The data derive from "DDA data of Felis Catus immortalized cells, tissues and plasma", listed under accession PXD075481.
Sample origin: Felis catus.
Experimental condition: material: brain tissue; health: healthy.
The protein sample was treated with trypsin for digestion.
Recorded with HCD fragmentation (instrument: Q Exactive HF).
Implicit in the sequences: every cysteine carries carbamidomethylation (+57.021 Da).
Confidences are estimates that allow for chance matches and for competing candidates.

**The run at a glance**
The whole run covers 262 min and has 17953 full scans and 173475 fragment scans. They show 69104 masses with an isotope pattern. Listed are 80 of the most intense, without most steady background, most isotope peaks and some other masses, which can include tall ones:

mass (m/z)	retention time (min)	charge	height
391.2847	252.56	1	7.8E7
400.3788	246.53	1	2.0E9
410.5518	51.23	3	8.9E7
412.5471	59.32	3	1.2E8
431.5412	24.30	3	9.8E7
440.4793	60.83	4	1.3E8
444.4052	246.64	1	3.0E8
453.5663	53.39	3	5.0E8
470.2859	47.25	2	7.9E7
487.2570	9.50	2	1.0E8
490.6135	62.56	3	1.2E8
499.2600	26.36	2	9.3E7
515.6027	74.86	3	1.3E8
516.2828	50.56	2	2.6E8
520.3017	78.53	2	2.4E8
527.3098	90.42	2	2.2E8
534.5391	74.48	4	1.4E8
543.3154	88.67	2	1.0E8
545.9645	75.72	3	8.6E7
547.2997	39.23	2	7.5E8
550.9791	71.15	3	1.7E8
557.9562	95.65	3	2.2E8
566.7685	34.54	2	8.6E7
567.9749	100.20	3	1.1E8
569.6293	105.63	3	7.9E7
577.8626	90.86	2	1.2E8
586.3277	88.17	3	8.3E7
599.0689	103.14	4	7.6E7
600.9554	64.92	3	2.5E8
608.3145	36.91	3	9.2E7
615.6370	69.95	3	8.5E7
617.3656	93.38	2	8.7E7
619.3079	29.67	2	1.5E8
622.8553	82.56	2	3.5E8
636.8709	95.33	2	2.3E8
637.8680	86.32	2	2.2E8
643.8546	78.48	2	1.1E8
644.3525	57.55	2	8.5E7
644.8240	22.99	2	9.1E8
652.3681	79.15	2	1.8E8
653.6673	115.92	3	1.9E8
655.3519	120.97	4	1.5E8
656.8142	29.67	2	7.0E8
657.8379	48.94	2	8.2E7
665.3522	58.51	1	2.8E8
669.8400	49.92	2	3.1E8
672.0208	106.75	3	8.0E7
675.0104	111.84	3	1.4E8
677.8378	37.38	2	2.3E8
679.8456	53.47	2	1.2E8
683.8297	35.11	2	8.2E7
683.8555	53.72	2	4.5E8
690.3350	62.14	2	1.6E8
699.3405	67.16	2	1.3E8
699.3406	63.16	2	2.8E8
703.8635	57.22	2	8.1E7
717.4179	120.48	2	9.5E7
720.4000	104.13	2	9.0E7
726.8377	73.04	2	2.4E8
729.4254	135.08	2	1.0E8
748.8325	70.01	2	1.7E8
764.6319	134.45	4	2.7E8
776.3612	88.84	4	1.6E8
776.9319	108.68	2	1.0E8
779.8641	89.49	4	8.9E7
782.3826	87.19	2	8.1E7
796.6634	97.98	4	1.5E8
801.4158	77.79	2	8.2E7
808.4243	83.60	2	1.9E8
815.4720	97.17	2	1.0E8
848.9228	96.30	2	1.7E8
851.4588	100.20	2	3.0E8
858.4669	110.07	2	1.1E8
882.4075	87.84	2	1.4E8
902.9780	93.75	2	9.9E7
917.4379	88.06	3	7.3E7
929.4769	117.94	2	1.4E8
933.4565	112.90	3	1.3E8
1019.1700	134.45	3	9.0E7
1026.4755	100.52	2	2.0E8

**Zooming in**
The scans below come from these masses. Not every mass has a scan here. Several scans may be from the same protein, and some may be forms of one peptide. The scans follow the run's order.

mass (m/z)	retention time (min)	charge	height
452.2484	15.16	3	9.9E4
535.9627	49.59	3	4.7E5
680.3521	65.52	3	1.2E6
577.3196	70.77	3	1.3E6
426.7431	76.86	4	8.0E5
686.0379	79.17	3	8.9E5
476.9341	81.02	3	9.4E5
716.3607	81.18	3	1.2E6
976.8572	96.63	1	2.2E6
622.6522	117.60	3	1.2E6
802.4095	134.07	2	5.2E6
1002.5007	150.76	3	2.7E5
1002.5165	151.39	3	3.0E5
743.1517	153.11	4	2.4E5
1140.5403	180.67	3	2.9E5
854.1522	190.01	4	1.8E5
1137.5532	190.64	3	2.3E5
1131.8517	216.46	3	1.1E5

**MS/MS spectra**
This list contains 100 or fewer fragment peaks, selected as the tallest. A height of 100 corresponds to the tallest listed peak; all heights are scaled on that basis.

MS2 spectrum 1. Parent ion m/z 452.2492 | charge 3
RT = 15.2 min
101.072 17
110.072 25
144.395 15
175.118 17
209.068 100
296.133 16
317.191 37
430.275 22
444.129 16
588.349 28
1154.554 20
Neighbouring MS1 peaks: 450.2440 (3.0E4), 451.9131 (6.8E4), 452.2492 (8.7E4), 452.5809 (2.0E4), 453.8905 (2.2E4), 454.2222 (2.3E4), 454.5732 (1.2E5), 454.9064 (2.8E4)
Assignment: ASHLQTQGTLAAR isolated at M+1 90%
Source protein: non-specific serine/threonine protein kinase (WNK2, A0ABI7X287)
Interpreted peaks: 101.072: imm. Q; 110.072: imm. H; 175.118: y1; 296.133: b3; 317.191: y3; 430.275: y4; 588.349: y6

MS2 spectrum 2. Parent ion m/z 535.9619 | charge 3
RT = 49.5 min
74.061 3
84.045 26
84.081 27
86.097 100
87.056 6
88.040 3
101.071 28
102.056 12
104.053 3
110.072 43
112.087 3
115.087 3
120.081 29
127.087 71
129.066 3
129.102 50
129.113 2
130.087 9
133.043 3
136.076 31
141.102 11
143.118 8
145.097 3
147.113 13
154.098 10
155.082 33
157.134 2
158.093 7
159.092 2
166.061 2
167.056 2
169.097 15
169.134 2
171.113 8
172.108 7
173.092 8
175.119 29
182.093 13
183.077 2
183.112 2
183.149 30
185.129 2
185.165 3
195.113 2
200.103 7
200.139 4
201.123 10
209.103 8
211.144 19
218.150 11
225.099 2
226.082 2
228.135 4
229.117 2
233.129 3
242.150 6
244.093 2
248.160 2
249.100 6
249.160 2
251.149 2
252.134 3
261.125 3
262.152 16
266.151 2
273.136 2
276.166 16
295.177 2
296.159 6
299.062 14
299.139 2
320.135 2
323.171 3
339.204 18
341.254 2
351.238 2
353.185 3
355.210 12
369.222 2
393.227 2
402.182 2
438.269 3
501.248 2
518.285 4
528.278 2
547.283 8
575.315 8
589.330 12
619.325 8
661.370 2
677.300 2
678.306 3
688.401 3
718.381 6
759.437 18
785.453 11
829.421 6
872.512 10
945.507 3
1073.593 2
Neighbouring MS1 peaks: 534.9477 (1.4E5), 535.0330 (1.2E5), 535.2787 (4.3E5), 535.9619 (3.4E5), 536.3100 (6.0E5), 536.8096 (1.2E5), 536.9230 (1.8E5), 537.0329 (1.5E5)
Assignment: GPPAPLQVQVTYHAK 99%
Source protein: non-specific serine/threonine protein kinase (WNK2, A0ABI7X287)
Interpreted peaks: 74.061: y1++; 84.045: imm. Q-NH3; 84.081: imm. K-NH3; 86.097: imm. L/I; 101.071: imm. Q; 110.072: imm. H; 127.087: a2; 129.102: y1-H2O; 130.087: y1-NH3; 136.076: imm. Y; 147.113: y1; 155.082: b2; 200.139: y2-H2O; 201.123: y2-NH3; 218.150: y2; 252.134: b3; 266.151: int PPA; 295.177: a4; 323.171: b4; 339.204: int PLQ; 355.210: y3; 438.269: int PLQV; 501.248: y4-NH3; 528.278: y9-H2O++; 619.325: y5; 661.370: b7; 718.381: y6; 829.421: y7-NH3; 945.507: y8; 1073.593: y9

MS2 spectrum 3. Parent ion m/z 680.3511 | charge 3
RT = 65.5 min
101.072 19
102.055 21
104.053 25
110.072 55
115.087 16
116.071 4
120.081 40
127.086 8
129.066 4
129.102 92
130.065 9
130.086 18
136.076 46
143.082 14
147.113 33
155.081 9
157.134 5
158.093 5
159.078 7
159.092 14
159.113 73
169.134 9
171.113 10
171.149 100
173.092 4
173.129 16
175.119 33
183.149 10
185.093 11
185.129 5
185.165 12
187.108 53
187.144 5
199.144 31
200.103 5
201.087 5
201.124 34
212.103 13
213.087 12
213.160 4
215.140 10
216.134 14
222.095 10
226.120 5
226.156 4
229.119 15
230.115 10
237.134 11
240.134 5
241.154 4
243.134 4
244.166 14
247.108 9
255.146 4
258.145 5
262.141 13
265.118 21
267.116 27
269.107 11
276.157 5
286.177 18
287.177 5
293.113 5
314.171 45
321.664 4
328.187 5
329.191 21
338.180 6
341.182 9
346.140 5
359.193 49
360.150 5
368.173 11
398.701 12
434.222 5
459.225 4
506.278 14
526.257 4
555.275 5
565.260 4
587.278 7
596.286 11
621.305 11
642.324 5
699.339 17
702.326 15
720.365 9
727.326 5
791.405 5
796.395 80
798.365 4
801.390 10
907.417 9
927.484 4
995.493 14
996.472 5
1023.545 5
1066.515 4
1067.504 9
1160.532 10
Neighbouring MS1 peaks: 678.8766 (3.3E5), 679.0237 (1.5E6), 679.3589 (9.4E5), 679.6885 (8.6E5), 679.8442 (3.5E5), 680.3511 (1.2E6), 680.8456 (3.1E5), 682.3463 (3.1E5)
Assignment: AASISSVSLEVAQPGPSEGPR 90%
Source protein: Heparan sulfate proteoglycan 2 (HSPG2, A0ABI8AJX6)
Interpreted peaks: 101.072: imm. Q; 102.055: imm. E; 115.087: a2; 143.082: b2; 158.093: y1-NH3; 175.119: y1; 212.103: b3-H2O; 230.115: b3; 255.146: y2-NH3; 321.664: y6++; 329.191: y3; 398.701: y8++; 642.324: y6; 699.339: y7; 796.395: y8; 907.417: y9-NH3; 927.484: b10-H2O; 995.493: y10

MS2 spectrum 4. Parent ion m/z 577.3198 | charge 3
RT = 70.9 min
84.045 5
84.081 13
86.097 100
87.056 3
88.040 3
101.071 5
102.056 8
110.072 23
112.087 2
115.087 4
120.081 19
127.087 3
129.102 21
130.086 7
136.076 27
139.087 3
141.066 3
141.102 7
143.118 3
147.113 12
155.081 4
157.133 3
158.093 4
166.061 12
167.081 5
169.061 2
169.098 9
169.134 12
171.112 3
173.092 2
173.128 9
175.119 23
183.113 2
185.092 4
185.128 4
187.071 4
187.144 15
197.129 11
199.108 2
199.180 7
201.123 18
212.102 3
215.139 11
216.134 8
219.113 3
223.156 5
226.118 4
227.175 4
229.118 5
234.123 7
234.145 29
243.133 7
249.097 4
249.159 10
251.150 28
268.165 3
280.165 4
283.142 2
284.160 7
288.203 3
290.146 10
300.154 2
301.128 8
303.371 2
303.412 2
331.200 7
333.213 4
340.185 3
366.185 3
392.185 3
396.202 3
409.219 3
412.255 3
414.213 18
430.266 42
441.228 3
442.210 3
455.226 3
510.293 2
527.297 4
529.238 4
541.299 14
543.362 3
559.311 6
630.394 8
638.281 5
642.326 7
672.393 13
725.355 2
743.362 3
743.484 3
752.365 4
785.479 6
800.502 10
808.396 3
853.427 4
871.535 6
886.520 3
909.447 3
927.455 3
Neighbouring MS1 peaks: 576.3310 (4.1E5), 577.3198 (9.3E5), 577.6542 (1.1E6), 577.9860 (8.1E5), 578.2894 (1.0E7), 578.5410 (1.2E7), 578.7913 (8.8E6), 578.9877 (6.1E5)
Assignment: IHYLDTTTLIEPVSK 99%
Source protein: CRK proto-oncogene, adaptor protein (CRK, A0ABI8AMG4)
Interpreted peaks: 84.045: imm. E-H2O; 84.081: imm. K-NH3; 86.097: imm. L/I; 88.040: imm. D; 102.056: imm. E; 110.072: imm. H; 129.102: y1-H2O; 130.086: y1-NH3; 136.076: imm. Y; 147.113: y1; 169.134: int PV-CO; 187.144: int TL-CO; 197.129: int PV; 199.180: int LI-CO; 201.123: int LD-CO; 215.139: int TL; 216.134: y2-H2O; 223.156: a2; 227.175: int LI; 229.118: int LD; 234.145: y2; 243.133: int IE; 251.150: b2; 284.160: int PVS; 301.128: int HY; 333.213: y3; 340.185: int IEP; 396.202: b3-H2O; 412.255: y4-H2O; 414.213: b3; 430.266: y4; 527.297: b4; 529.238: int HYLD; 541.299: y5-H2O; 559.311: y5; 642.326: b5; 672.393: y6; 725.355: b6-H2O; 785.479: y7; 886.520: y8; 927.455: b8-H2O

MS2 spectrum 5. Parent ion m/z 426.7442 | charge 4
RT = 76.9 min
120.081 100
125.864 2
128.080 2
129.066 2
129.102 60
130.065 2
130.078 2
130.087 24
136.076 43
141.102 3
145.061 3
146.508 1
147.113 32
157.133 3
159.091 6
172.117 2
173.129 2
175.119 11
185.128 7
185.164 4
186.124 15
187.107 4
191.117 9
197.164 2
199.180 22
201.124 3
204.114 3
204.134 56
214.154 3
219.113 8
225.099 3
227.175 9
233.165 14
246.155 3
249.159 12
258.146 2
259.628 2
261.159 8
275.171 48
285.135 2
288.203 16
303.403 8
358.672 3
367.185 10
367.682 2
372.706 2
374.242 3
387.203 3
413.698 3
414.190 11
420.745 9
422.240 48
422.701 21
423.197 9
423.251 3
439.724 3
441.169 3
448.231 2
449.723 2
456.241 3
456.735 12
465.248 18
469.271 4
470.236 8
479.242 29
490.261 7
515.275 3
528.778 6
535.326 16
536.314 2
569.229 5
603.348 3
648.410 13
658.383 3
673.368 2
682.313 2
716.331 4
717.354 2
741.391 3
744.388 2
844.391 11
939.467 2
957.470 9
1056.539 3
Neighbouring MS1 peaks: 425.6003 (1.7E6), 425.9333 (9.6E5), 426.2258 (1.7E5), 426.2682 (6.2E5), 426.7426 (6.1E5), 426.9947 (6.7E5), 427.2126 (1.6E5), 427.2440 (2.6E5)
Assignment: FKSHTDQLVLIFAGK 99%
Source protein: Ubiquitin-like domain-containing protein (UBQLN1, A0ABI7WJ91)
Interpreted peaks: 120.081: imm. F; 129.066: int AG; 129.102: y1-H2O; 130.078: b2-NH3++; 130.087: y1-NH3; 147.113: y1; 186.124: y2-H2O; 187.107: y2-NH3; 191.117: int FA-CO; 199.180: int LI-CO; 204.134: y2; 219.113: int FA; 225.099: int SH; 227.175: int LI; 233.165: int IF-CO; 258.146: y3-NH3; 261.159: int IF; 275.171: y3; 358.672: b6++; 374.242: y7++; 413.698: b7-H2O++; 414.190: b7-NH3++; 422.240: y4; 422.701: b7++; 470.236: b8-H2O++; 479.242: b8++; 528.778: b9++; 535.326: y5; 648.410: y6; 716.331: b6; 844.391: b7; 939.467: b8-H2O; 957.470: b8; 1056.539: b9

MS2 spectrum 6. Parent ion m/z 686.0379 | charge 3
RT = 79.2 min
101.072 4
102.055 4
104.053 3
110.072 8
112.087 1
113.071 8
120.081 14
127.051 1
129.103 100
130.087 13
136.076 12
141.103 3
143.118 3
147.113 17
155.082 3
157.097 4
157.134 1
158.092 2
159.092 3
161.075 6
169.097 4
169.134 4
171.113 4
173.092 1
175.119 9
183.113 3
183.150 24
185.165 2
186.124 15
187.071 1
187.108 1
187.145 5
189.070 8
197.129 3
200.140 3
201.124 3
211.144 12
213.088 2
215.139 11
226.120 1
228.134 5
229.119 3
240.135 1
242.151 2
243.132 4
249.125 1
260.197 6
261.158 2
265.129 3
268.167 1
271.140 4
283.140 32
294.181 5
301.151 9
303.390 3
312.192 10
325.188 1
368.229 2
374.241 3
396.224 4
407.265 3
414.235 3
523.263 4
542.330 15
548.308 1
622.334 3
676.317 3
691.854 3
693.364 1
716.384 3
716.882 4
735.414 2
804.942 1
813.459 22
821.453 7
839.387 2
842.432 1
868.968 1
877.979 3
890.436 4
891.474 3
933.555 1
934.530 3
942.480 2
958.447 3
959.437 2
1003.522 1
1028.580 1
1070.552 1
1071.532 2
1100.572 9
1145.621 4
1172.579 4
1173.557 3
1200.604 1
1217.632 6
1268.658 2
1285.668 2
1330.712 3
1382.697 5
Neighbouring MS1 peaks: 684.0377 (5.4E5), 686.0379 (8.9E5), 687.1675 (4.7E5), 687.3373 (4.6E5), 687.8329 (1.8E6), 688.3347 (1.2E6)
Assignment: GMLEPVQRPDVVLVGAGYR 90%
Source protein: Heparan sulfate proteoglycan 2 (HSPG2, A0ABI8AJX6)
Interpreted peaks: 101.072: imm. Q; 102.055: imm. E; 104.053: imm. M; 112.087: imm. R-NH3; 136.076: imm. Y; 158.092: y1-NH3; 161.075: a2; 175.119: y1; 189.070: b2; 523.263: y5; 622.334: y6; 735.414: y7; 804.942: y15-NH3++; 813.459: y15++; 868.968: y16-H2O++; 877.979: y16++; 933.555: y9; 934.530: y17++; 1145.621: y11

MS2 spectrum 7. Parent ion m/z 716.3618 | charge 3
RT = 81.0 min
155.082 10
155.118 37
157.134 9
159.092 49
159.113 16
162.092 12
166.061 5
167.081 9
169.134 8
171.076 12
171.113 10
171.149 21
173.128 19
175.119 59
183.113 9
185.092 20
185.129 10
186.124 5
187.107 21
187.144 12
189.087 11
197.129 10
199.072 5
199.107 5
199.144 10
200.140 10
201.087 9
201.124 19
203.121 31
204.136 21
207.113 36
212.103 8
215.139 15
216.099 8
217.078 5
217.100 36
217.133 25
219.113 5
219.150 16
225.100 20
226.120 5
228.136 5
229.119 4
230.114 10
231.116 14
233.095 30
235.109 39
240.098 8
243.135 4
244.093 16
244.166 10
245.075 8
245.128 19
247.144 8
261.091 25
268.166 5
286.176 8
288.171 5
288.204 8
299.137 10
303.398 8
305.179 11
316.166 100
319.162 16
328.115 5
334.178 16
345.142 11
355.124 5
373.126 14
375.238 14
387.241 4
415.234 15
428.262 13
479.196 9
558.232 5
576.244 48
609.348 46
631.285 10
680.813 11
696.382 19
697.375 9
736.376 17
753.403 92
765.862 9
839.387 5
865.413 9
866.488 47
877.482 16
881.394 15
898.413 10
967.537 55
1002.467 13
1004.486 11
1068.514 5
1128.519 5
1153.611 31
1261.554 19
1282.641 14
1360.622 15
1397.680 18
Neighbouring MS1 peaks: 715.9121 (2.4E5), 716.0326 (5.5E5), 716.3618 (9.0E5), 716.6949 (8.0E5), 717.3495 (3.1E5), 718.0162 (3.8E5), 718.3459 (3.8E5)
Assignment: FSVVSTQDEWTLGSPHSLR isolated at M+1 98%
Source protein: non-specific serine/threonine protein kinase (WNK2, A0ABI7X287)
Interpreted peaks: 159.092: imm. W; 159.113: int SV-CO; 167.081: int SP-H2O; 171.076: int ST-H2O; 171.113: int LG; 171.149: int VV-CO; 173.128: int SL-CO; 175.119: y1; 183.113: int SL-H2O; 185.092: int SP; 187.107: int SV; 187.144: int TL-CO; 189.087: int ST; 197.129: int TL-H2O; 199.144: int VV; 201.124: int SL; 207.113: a2; 212.103: int TQ-H2O; 215.139: int TL; 216.099: int QD-CO; 217.100: b2-H2O; 225.100: int HS; 230.114: int TQ; 235.109: b2; 244.093: int QD; 245.075: int DE; 268.166: int SVV-H2O; 286.176: int SVV; 288.204: y2; 305.179: y5++; 316.166: b3-H2O; 334.178: b3; 345.142: int TQD; 375.238: y3; 415.234: b4-H2O; 609.348: y5; 696.382: y6; 736.376: y7-NH3; 753.403: y7; 866.488: y8; 967.537: y9; 1153.611: y10; 1397.680: y12

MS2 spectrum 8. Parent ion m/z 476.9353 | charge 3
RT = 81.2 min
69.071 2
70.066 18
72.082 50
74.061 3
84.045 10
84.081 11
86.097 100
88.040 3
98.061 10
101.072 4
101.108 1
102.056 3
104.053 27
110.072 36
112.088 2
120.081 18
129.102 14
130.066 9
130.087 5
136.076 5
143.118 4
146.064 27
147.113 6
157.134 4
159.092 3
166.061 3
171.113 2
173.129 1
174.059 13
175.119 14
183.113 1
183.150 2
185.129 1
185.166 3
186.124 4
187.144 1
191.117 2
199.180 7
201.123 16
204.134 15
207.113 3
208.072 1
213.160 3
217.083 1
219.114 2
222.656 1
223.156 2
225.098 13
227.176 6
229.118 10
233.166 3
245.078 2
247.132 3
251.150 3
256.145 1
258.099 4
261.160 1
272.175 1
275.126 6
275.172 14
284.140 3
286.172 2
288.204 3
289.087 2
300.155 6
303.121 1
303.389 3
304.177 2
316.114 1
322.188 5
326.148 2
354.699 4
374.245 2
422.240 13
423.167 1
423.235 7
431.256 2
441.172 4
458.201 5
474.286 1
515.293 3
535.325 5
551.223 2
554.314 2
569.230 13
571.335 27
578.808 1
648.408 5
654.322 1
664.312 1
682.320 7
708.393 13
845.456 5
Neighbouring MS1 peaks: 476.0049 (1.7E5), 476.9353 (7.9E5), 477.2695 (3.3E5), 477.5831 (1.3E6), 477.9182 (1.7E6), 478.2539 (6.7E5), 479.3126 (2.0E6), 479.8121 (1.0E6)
Compared with scan 5, the neutral mass is about 275.16 Da lighter. Recurring here: scan 5's y1, y2, y3, y4, y5, y6 and y7++. Shifted by that mass: that scan's b6 to 441.172 (b4 here), b7 to 569.230 (b5 here), b8 to 682.320 (b6 here).
Assignment: SHTDQLVLIFAGK 99%
Source protein: Ubiquitin-like domain-containing protein (UBQLN1, A0ABI7WJ91)
Interpreted peaks: 72.082: imm. V; 74.061: y1++; 84.045: imm. Q-NH3; 84.081: imm. K-NH3; 86.097: imm. L/I; 88.040: imm. D; 101.072: imm. Q; 101.108: imm. K; 110.072: imm. H; 120.081: imm. F; 129.102: y1-H2O; 130.087: y1-NH3; 147.113: y1; 185.166: int LV-CO; 186.124: y2-H2O; 191.117: int FA-CO; 199.180: int LI-CO; 204.134: y2; 213.160: int LV; 217.083: int TD; 219.114: int FA; 225.098: b2; 227.176: int LI; 233.166: int IF-CO; 261.160: int IF; 275.172: y3; 326.148: b3; 374.245: y7++; 422.240: y4; 423.167: b4-H2O; 441.172: b4; 535.325: y5; 551.223: b5-H2O; 569.230: b5; 648.408: y6; 654.322: a6; 664.312: b6-H2O; 682.320: b6

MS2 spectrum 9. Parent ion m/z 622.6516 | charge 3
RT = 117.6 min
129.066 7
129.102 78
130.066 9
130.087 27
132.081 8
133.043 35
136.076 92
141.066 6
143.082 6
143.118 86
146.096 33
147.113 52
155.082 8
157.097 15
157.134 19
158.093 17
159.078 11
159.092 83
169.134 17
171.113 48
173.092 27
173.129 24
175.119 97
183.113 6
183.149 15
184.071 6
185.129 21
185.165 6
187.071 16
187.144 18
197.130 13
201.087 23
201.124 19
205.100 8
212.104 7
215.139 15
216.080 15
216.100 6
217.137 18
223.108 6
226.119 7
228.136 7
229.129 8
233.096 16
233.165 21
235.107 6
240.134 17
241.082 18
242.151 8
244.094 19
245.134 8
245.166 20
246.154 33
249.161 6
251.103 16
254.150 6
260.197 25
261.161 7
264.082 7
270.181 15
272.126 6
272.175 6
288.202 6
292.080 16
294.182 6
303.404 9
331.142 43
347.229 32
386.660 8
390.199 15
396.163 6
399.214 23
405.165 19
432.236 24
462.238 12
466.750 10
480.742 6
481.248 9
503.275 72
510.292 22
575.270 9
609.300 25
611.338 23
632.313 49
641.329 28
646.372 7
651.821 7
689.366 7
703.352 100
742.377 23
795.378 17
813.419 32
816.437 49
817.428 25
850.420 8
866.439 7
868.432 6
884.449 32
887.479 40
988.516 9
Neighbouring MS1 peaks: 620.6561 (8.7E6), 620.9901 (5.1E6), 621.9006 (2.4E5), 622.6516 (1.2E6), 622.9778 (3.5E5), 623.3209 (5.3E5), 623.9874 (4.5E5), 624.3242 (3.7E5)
Assignment: IGVFSYGSGLAATMYSLK isolated at M+1 99%
Source protein: Hydroxymethylglutaryl-CoA synthase (HMGCS1, A0ABI7ZRF4)
Interpreted peaks: 129.102: y1-H2O; 130.087: y1-NH3; 136.076: imm. Y; 143.118: a2; 147.113: y1; 171.113: b2; 242.151: int GLA; 260.197: y2; 270.181: b3; 347.229: y3; 510.292: y4; 641.329: y5; 742.377: y6; 813.419: y7; 850.420: b9-H2O; 866.439: y8-H2O; 868.432: b9; 884.449: y8

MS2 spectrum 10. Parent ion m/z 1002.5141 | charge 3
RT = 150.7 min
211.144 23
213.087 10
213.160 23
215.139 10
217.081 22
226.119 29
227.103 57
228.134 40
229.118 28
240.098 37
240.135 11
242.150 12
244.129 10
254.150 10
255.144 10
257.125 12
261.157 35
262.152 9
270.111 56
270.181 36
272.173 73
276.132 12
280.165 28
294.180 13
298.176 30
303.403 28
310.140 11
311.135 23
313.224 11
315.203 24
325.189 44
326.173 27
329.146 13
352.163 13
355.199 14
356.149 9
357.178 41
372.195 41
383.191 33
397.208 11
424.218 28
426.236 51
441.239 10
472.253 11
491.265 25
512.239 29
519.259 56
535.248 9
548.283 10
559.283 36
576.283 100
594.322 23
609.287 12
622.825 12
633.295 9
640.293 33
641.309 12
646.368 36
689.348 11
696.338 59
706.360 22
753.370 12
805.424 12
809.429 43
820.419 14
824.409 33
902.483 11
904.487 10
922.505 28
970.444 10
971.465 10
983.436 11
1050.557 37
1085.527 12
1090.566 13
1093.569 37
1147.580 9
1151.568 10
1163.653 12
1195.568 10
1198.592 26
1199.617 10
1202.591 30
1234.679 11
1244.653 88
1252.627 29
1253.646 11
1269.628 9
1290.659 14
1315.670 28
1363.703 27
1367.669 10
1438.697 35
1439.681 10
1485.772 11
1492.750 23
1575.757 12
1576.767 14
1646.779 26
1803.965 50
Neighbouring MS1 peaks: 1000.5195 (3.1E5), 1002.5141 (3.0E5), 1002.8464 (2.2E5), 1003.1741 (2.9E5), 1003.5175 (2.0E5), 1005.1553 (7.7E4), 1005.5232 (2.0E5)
Assignment: TPVQPAPEPGDLPTIEEALQIIHSAEPR 99%
Source protein: Calmodulin regulated spectrin associated protein family member 3 (CAMSAP3, A0ABI8ACZ9)
Interpreted peaks: 255.144: y2-NH3; 270.111: int PGD; 270.181: a3; 272.173: y2; 280.165: b3-H2O; 298.176: b3; 325.189: int PVQ; 326.173: int DLP; 383.191: int PGDL; 426.236: b4; 472.253: y4; 559.283: y5; 594.322: b6; 609.287: int PEPGDL; 641.309: int PTIEEA; 696.338: y6; 809.429: y7; 820.419: b8; 902.483: y16++; 904.487: y8-H2O; 922.505: y8; 1050.557: y9; 1093.569: y20++; 1163.653: y10; 1202.591: b12; 1234.679: y11; 1290.659: y24++; 1492.750: y13; 1803.965: y16

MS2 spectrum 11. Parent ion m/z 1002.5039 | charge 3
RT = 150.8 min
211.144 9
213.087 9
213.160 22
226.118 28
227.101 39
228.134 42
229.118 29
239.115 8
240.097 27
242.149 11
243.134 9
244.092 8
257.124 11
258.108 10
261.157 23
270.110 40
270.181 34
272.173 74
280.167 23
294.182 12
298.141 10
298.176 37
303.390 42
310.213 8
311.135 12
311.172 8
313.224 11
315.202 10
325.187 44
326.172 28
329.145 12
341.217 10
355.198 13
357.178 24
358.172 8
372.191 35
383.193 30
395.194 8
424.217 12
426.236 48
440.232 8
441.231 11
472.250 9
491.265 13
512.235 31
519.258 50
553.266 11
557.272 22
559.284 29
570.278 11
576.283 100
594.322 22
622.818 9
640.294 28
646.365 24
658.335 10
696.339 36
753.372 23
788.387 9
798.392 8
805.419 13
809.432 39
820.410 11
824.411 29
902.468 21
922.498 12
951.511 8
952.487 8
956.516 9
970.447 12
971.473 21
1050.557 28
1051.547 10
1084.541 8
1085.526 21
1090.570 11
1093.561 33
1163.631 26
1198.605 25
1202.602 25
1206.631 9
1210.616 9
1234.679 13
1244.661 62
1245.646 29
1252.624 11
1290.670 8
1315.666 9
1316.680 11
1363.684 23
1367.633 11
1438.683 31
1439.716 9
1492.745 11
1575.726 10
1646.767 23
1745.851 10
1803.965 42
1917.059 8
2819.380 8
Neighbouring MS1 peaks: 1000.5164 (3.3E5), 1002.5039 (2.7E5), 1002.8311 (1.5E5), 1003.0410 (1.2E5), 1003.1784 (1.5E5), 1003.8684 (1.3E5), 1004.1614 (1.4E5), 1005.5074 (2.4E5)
The same precursor as scan 10 and at about the same time. Shared peaks include scan 10's y8, y9, y10, y11, y16, y16++, y20++ and y24++.
Assignment: TPVQPAPEPGDLPTIEEALQIIHSAEPR 90%
Source protein: Calmodulin regulated spectrin associated protein family member 3 (CAMSAP3, A0ABI8ACZ9)
Interpreted peaks: 270.110: int PGD; 270.181: a3; 272.173: y2; 280.167: b3-H2O; 298.141: int APE; 298.176: b3; 325.187: int PVQ; 326.172: int DLP; 383.193: int PGDL; 395.194: int PAPE; 426.236: b4; 441.231: int PTIE; 472.250: y4; 559.284: y5; 570.278: int PTIEE; 594.322: b6; 696.339: y6; 809.432: y7; 820.410: b8; 902.468: y16++; 922.498: y8; 1050.557: y9; 1093.561: y20++; 1163.631: y10; 1202.602: b12; 1206.631: y22++; 1234.679: y11; 1290.670: y24++; 1803.965: y16; 1917.059: y17

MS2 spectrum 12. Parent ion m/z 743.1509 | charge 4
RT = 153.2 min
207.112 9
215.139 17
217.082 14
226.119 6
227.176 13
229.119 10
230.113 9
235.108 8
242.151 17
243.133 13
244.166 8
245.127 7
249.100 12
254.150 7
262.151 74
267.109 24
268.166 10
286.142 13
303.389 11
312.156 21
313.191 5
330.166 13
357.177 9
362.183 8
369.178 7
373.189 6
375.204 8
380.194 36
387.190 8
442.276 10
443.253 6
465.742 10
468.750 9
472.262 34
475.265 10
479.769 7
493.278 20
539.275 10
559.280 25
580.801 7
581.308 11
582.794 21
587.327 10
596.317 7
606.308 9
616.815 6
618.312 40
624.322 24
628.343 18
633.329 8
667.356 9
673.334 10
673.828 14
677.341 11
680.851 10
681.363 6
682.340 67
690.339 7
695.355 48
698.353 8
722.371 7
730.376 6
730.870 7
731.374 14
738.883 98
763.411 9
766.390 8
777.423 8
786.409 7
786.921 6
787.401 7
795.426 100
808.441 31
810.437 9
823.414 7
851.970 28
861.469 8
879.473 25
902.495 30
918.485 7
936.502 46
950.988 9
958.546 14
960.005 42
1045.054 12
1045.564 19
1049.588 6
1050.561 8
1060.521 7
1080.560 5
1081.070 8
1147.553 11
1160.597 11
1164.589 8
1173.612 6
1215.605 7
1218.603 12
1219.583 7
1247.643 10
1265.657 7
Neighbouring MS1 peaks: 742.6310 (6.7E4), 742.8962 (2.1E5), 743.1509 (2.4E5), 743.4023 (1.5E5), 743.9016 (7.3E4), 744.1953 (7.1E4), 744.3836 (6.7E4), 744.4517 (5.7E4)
Assignment: EHLLMALAGIDTLLIQASFSQRPAESR isolated at M+2 99%
Source protein: Heparan sulfate proteoglycan 2 (HSPG2, A0ABI8AJX6)
Interpreted peaks: 207.112: int SF-CO; 215.139: int TL; 217.082: int DT; 227.176: int LL; 229.119: int ID; 235.108: int SF; 242.151: int IQ; 245.127: y2-NH3; 249.100: b2-H2O; 262.151: y2; 267.109: b2; 286.142: int GID; 312.156: int IDT-H2O; 330.166: int IDT; 357.177: int AGID; 362.183: b3-H2O; 373.189: y3-H2O; 380.194: b3; 387.190: int GIDT; 443.253: int IDTL; 465.742: y8++; 468.750: b9++; 475.265: b4-H2O; 493.278: b4; 539.275: y9++; 559.280: y5; 582.794: y10++; 606.308: b5-H2O; 618.312: y11++; 624.322: b5; 633.329: b12++; 667.356: a6; 673.334: y12-H2O++; 673.828: y12-NH3++; 677.341: b6-H2O; 682.340: y12++; 695.355: b6; 698.353: y6-NH3; 730.376: y13-NH3++; 738.883: y13++; 786.409: y14-H2O++; 786.921: y14-NH3++; 795.426: y14++; 808.441: b7; 851.970: y15++; 861.469: b8-H2O; 879.473: b8; 902.495: b17++; 918.485: b9-H2O; 936.502: b9; 950.988: y17-H2O++; 960.005: y17++; 1045.054: y19++; 1045.564: y19++ iso1; 1049.588: b10; 1060.521: y9-NH3; 1080.560: y20++; 1081.070: y20++ iso1; 1147.553: y10-NH3; 1218.603: y11-NH3; 1247.643: b12-H2O; 1265.657: b12

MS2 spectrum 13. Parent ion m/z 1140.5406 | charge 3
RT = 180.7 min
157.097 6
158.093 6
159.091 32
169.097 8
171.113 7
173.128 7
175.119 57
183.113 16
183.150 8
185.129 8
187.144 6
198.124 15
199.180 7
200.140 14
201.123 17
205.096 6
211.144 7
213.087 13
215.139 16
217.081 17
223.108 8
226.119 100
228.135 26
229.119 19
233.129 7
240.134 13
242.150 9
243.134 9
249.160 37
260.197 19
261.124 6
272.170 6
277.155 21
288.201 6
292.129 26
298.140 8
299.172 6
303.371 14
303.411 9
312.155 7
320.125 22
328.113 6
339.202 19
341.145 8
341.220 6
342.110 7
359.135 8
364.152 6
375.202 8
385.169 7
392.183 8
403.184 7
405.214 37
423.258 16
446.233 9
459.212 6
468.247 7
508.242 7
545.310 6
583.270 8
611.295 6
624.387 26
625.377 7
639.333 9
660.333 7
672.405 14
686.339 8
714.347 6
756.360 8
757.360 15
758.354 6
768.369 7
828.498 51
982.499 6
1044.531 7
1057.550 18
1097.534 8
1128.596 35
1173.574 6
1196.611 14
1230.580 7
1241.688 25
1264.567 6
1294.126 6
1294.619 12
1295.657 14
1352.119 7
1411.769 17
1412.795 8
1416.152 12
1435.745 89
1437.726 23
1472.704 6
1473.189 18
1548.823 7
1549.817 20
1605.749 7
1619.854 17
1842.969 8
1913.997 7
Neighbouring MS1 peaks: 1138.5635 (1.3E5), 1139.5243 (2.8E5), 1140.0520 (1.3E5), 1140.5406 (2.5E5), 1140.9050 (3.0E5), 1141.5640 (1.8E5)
Assignment: YSPQLEDAGSEEFREVSEAVVDTLESEYLK 90%
Source protein: Heparan sulfate proteoglycan 2 (HSPG2, A0ABI8AJX6)
Interpreted peaks: 223.108: a2; 260.197: y2; 423.258: y3; 639.333: y5; 768.369: y6; 982.499: y8; 1057.550: y18++; 1097.534: y9; 1196.611: y10; 1294.126: y23++; 1294.619: y23++ iso1; 1295.657: y11; 1416.152: y25++; 1472.704: y26++

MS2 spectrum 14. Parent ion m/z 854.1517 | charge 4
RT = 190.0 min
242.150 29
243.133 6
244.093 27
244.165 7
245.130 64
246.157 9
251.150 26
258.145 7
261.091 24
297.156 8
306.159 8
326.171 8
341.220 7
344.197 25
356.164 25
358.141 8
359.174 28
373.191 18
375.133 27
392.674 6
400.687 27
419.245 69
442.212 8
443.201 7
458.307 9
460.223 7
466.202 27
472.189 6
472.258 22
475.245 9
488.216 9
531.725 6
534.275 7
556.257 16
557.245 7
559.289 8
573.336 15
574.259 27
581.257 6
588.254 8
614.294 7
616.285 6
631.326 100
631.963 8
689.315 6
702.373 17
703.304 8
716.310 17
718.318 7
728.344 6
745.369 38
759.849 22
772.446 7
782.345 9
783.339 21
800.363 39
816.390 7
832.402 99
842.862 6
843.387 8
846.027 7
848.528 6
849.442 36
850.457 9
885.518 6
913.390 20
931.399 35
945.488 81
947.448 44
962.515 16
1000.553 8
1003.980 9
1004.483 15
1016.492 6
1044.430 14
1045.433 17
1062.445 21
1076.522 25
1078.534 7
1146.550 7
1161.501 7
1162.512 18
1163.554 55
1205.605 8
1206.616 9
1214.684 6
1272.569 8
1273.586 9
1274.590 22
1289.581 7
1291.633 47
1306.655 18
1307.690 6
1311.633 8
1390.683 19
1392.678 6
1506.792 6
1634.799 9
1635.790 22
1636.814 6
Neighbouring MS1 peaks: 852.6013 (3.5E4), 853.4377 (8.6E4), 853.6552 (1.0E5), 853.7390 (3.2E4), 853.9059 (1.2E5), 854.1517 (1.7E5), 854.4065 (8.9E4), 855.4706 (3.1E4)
Assignment: QLMSNPEMMVQIMENPFVQSMLSNPDLMR isolated at M+3 70%; else QLMSNPEMMVQIMEN(deam)PFVQSMLSNPDLMR isolated at M+2 25%
Source protein: Ubiquitin-like domain-containing protein (UBQLN1, A0ABI7WJ91)
Interpreted peaks, taking the likeliest candidate: 242.150: b2; 244.093: int EN; 245.130: int PF; 261.091: int EM; 306.159: y2; 326.171: int PDL; 341.220: int VQI; 344.197: int PFV; 356.164: b3-NH3; 358.141: int PEM; 359.174: int MVQ; 373.191: b3; 375.133: int MEN; 419.245: y3; 442.212: b4-H2O; 443.201: b4-NH3; 460.223: b4; 472.189: int NPEM; 472.258: int MVQI; 488.216: int IMEN; 534.275: y4; 556.257: b5-H2O; 557.245: b5-NH3; 559.289: int PFVQS; 574.259: b5; 588.254: int PEMMV; 614.294: y5-NH3; 631.326: y5; 716.310: int PEMMVQ; 728.344: y6-NH3; 745.369: y6; 782.345: b7-H2O; 783.339: b7-NH3; 800.363: b7; 832.402: y7; 913.390: b8-H2O; 931.399: b8; 945.488: y8; 1044.430: b9-H2O; 1045.433: b9-NH3; 1062.445: b9; 1076.522: y9; 1146.550: y10-NH3; 1161.501: b10; 1162.512: b10 iso1; 1163.554: y10; 1273.586: y11-H2O; 1274.590: y11-NH3; 1289.581: b11; 1291.633: y11; 1390.683: y12; 1634.799: y14; 1635.790: y14 iso1

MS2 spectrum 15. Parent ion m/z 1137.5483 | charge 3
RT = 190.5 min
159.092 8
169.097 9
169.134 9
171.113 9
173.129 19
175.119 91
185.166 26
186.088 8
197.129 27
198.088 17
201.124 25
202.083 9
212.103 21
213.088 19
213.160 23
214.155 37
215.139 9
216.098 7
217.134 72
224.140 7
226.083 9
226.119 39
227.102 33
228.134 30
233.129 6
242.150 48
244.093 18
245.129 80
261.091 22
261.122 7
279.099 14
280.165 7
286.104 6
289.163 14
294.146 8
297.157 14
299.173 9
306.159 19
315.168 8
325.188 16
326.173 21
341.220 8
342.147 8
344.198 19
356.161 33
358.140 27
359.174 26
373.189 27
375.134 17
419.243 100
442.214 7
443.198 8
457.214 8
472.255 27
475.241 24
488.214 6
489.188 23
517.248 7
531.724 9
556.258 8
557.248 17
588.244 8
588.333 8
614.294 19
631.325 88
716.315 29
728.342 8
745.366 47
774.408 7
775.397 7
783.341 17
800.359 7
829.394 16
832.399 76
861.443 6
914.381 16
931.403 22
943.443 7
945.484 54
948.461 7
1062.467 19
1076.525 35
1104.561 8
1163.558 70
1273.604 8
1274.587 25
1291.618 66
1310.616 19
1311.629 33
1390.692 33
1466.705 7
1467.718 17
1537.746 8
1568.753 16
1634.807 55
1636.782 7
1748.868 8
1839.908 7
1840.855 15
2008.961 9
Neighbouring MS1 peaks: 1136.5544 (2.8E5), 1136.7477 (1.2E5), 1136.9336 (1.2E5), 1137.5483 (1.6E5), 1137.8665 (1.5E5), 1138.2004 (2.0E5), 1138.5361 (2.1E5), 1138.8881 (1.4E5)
Assignment: QLMSNPEMMVQIMENPFVQSMLSNPDLMR 99%
Source protein: Ubiquitin-like domain-containing protein (UBQLN1, A0ABI7WJ91)
Interpreted peaks: 173.129: int LS-CO; 175.119: y1; 198.088: int QS-H2O; 201.124: int LS; 202.083: int SN; 212.103: int NP; 213.088: int PD; 214.155: a2; 216.098: int QS; 217.134: int PF-CO; 224.140: b2-H2O; 226.083: int EN-H2O; 227.102: int PE; 228.134: int VQ; 242.150: b2; 244.093: int EN; 245.129: int PF; 261.091: int EM; 297.157: int VQS-H2O; 306.159: y2; 315.168: int VQS; 326.173: int PDL; 341.220: int VQI; 344.198: int PFV; 356.161: b3-NH3; 359.174: int MVQ; 373.189: b3; 375.134: int MEN; 419.243: y3; 442.214: b4-H2O; 443.198: b4-NH3; 457.214: int PDLM; 472.255: int PFVQ; 488.214: int ENPF; 489.188: int PEMM; 517.248: y4-NH3; 556.258: b5-H2O; 614.294: y5-NH3; 631.325: y5; 716.315: int PEMMVQ; 728.342: y6-NH3; 745.366: y6; 783.341: b7-NH3; 800.359: b7; 832.399: y7; 914.381: b8-NH3; 931.403: b8; 945.484: y8; 1076.525: y9; 1163.558: y10; 1273.604: y11-H2O; 1274.587: y11-NH3; 1291.618: y11; 1390.692: y12; 1537.746: y13; 1634.807: y14; 1748.868: y15

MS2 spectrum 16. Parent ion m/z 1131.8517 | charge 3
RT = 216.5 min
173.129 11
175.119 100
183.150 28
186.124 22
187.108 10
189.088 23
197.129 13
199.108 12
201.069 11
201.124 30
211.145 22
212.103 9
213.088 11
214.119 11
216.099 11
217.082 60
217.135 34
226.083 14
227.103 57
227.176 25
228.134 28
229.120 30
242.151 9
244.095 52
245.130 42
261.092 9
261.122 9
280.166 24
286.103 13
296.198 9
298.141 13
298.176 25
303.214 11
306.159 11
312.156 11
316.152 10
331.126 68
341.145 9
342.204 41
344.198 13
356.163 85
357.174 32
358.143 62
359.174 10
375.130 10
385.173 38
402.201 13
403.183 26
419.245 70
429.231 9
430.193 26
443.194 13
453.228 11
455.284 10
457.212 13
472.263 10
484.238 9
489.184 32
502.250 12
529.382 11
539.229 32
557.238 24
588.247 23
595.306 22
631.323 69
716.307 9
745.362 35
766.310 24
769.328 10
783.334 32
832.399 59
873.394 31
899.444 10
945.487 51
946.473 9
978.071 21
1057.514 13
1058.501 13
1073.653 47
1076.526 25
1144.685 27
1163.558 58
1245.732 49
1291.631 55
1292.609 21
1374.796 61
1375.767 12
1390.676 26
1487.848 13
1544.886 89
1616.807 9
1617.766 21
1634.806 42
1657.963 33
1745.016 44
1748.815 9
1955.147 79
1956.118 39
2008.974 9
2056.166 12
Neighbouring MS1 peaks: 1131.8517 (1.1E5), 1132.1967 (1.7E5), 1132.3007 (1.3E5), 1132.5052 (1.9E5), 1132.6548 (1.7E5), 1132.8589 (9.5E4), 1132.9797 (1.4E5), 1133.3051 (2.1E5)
Relative to scan 15, the neutral mass is about 17.09 Da lighter. The peaks in common include scan 15's y6, y7, y8, y9, y10, y11, y12 and y14.
Assignment: (pyro)-QLMSNPEMMVQIMENPFVQSMLSNPDLMR 99%
Source protein: Ubiquitin-like domain-containing protein (UBQLN1, A0ABI7WJ91)
Interpreted peaks: 175.119: y1; 197.129: a2; 306.159: y2; 341.145: int NPE; 344.198: int PFV; 356.163: b3; 358.143: int PEM; 359.174: int MVQ; 419.245: y3; 443.194: b4; 457.212: int PDLM; 489.184: int PEMM; 539.229: b5-H2O; 557.238: b5; 631.323: y5; 716.307: int PEMMVQ; 745.362: y6; 766.310: b7-NH3; 783.334: b7; 832.399: y7; 945.487: y8; 1058.501: y9-H2O; 1076.526: y9; 1163.558: y10; 1291.631: y11; 1390.676: y12; 1616.807: y14-H2O; 1617.766: y14-NH3; 1634.806: y14; 1748.815: y15

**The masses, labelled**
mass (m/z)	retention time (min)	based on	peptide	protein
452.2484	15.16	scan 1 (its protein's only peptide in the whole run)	ASHLQTQGTLAAR isolated at M+1	WNK2 (rests on one peptide)
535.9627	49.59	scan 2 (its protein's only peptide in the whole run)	GPPAPLQVQVTYHAK	WNK2 (rests on one peptide)
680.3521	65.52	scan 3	AASISSVSLEVAQPGPSEGPR	HSPG2
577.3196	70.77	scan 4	IHYLDTTTLIEPVSK	CRK
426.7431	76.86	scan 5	FKSHTDQLVLIFAGK	UBQLN1
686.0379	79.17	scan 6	GMLEPVQRPDVVLVGAGYR	HSPG2
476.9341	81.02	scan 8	SHTDQLVLIFAGK	UBQLN1
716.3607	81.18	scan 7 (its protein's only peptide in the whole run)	FSVVSTQDEWTLGSPHSLR isolated at M+1	WNK2 (rests on one peptide)
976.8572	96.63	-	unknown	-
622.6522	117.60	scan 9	IGVFSYGSGLAATMYSLK isolated at M+1	HMGCS1
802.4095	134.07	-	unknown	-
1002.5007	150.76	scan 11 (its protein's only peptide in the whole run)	TPVQPAPEPGDLPTIEEALQIIHSAEPR	CAMSAP3 (rests on one peptide)
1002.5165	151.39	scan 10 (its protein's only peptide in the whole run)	TPVQPAPEPGDLPTIEEALQIIHSAEPR	CAMSAP3 (rests on one peptide)
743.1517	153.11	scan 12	EHLLMALAGIDTLLIQASFSQRPAESR isolated at M+2	HSPG2
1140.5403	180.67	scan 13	YSPQLEDAGSEEFREVSEAVVDTLESEYLK	HSPG2
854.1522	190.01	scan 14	QLMSNPEMMVQIMENPFVQSMLSNPDLMR isolated at M+3 (uncertain)	UBQLN1
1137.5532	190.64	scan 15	QLMSNPEMMVQIMENPFVQSMLSNPDLMR	UBQLN1
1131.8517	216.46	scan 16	(pyro)-QLMSNPEMMVQIMENPFVQSMLSNPDLMR	UBQLN1

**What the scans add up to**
- Scans 1, 2 and 7: 3 peptides of non-specific serine/threonine protein kinase (WNK2, A0ABI7X287). These scans cover residues 564-578, 1644-1656 and 1677-1695 of its 2197 residues.
- Scans 3, 6, 12 and 13: 4 peptides of Heparan sulfate proteoglycan 2 (HSPG2, A0ABI8AJX6). These scans cover residues 96-125, 642-660, 1092-1118 and 1520-1540 of its 4418 residues.
- Scans 5, 8, 14, 15 and 16: 3 peptides of Ubiquitin-like domain-containing protein (UBQLN1, A0ABI7WJ91). These scans cover residues 69-83 and 178-206 of its 611 residues.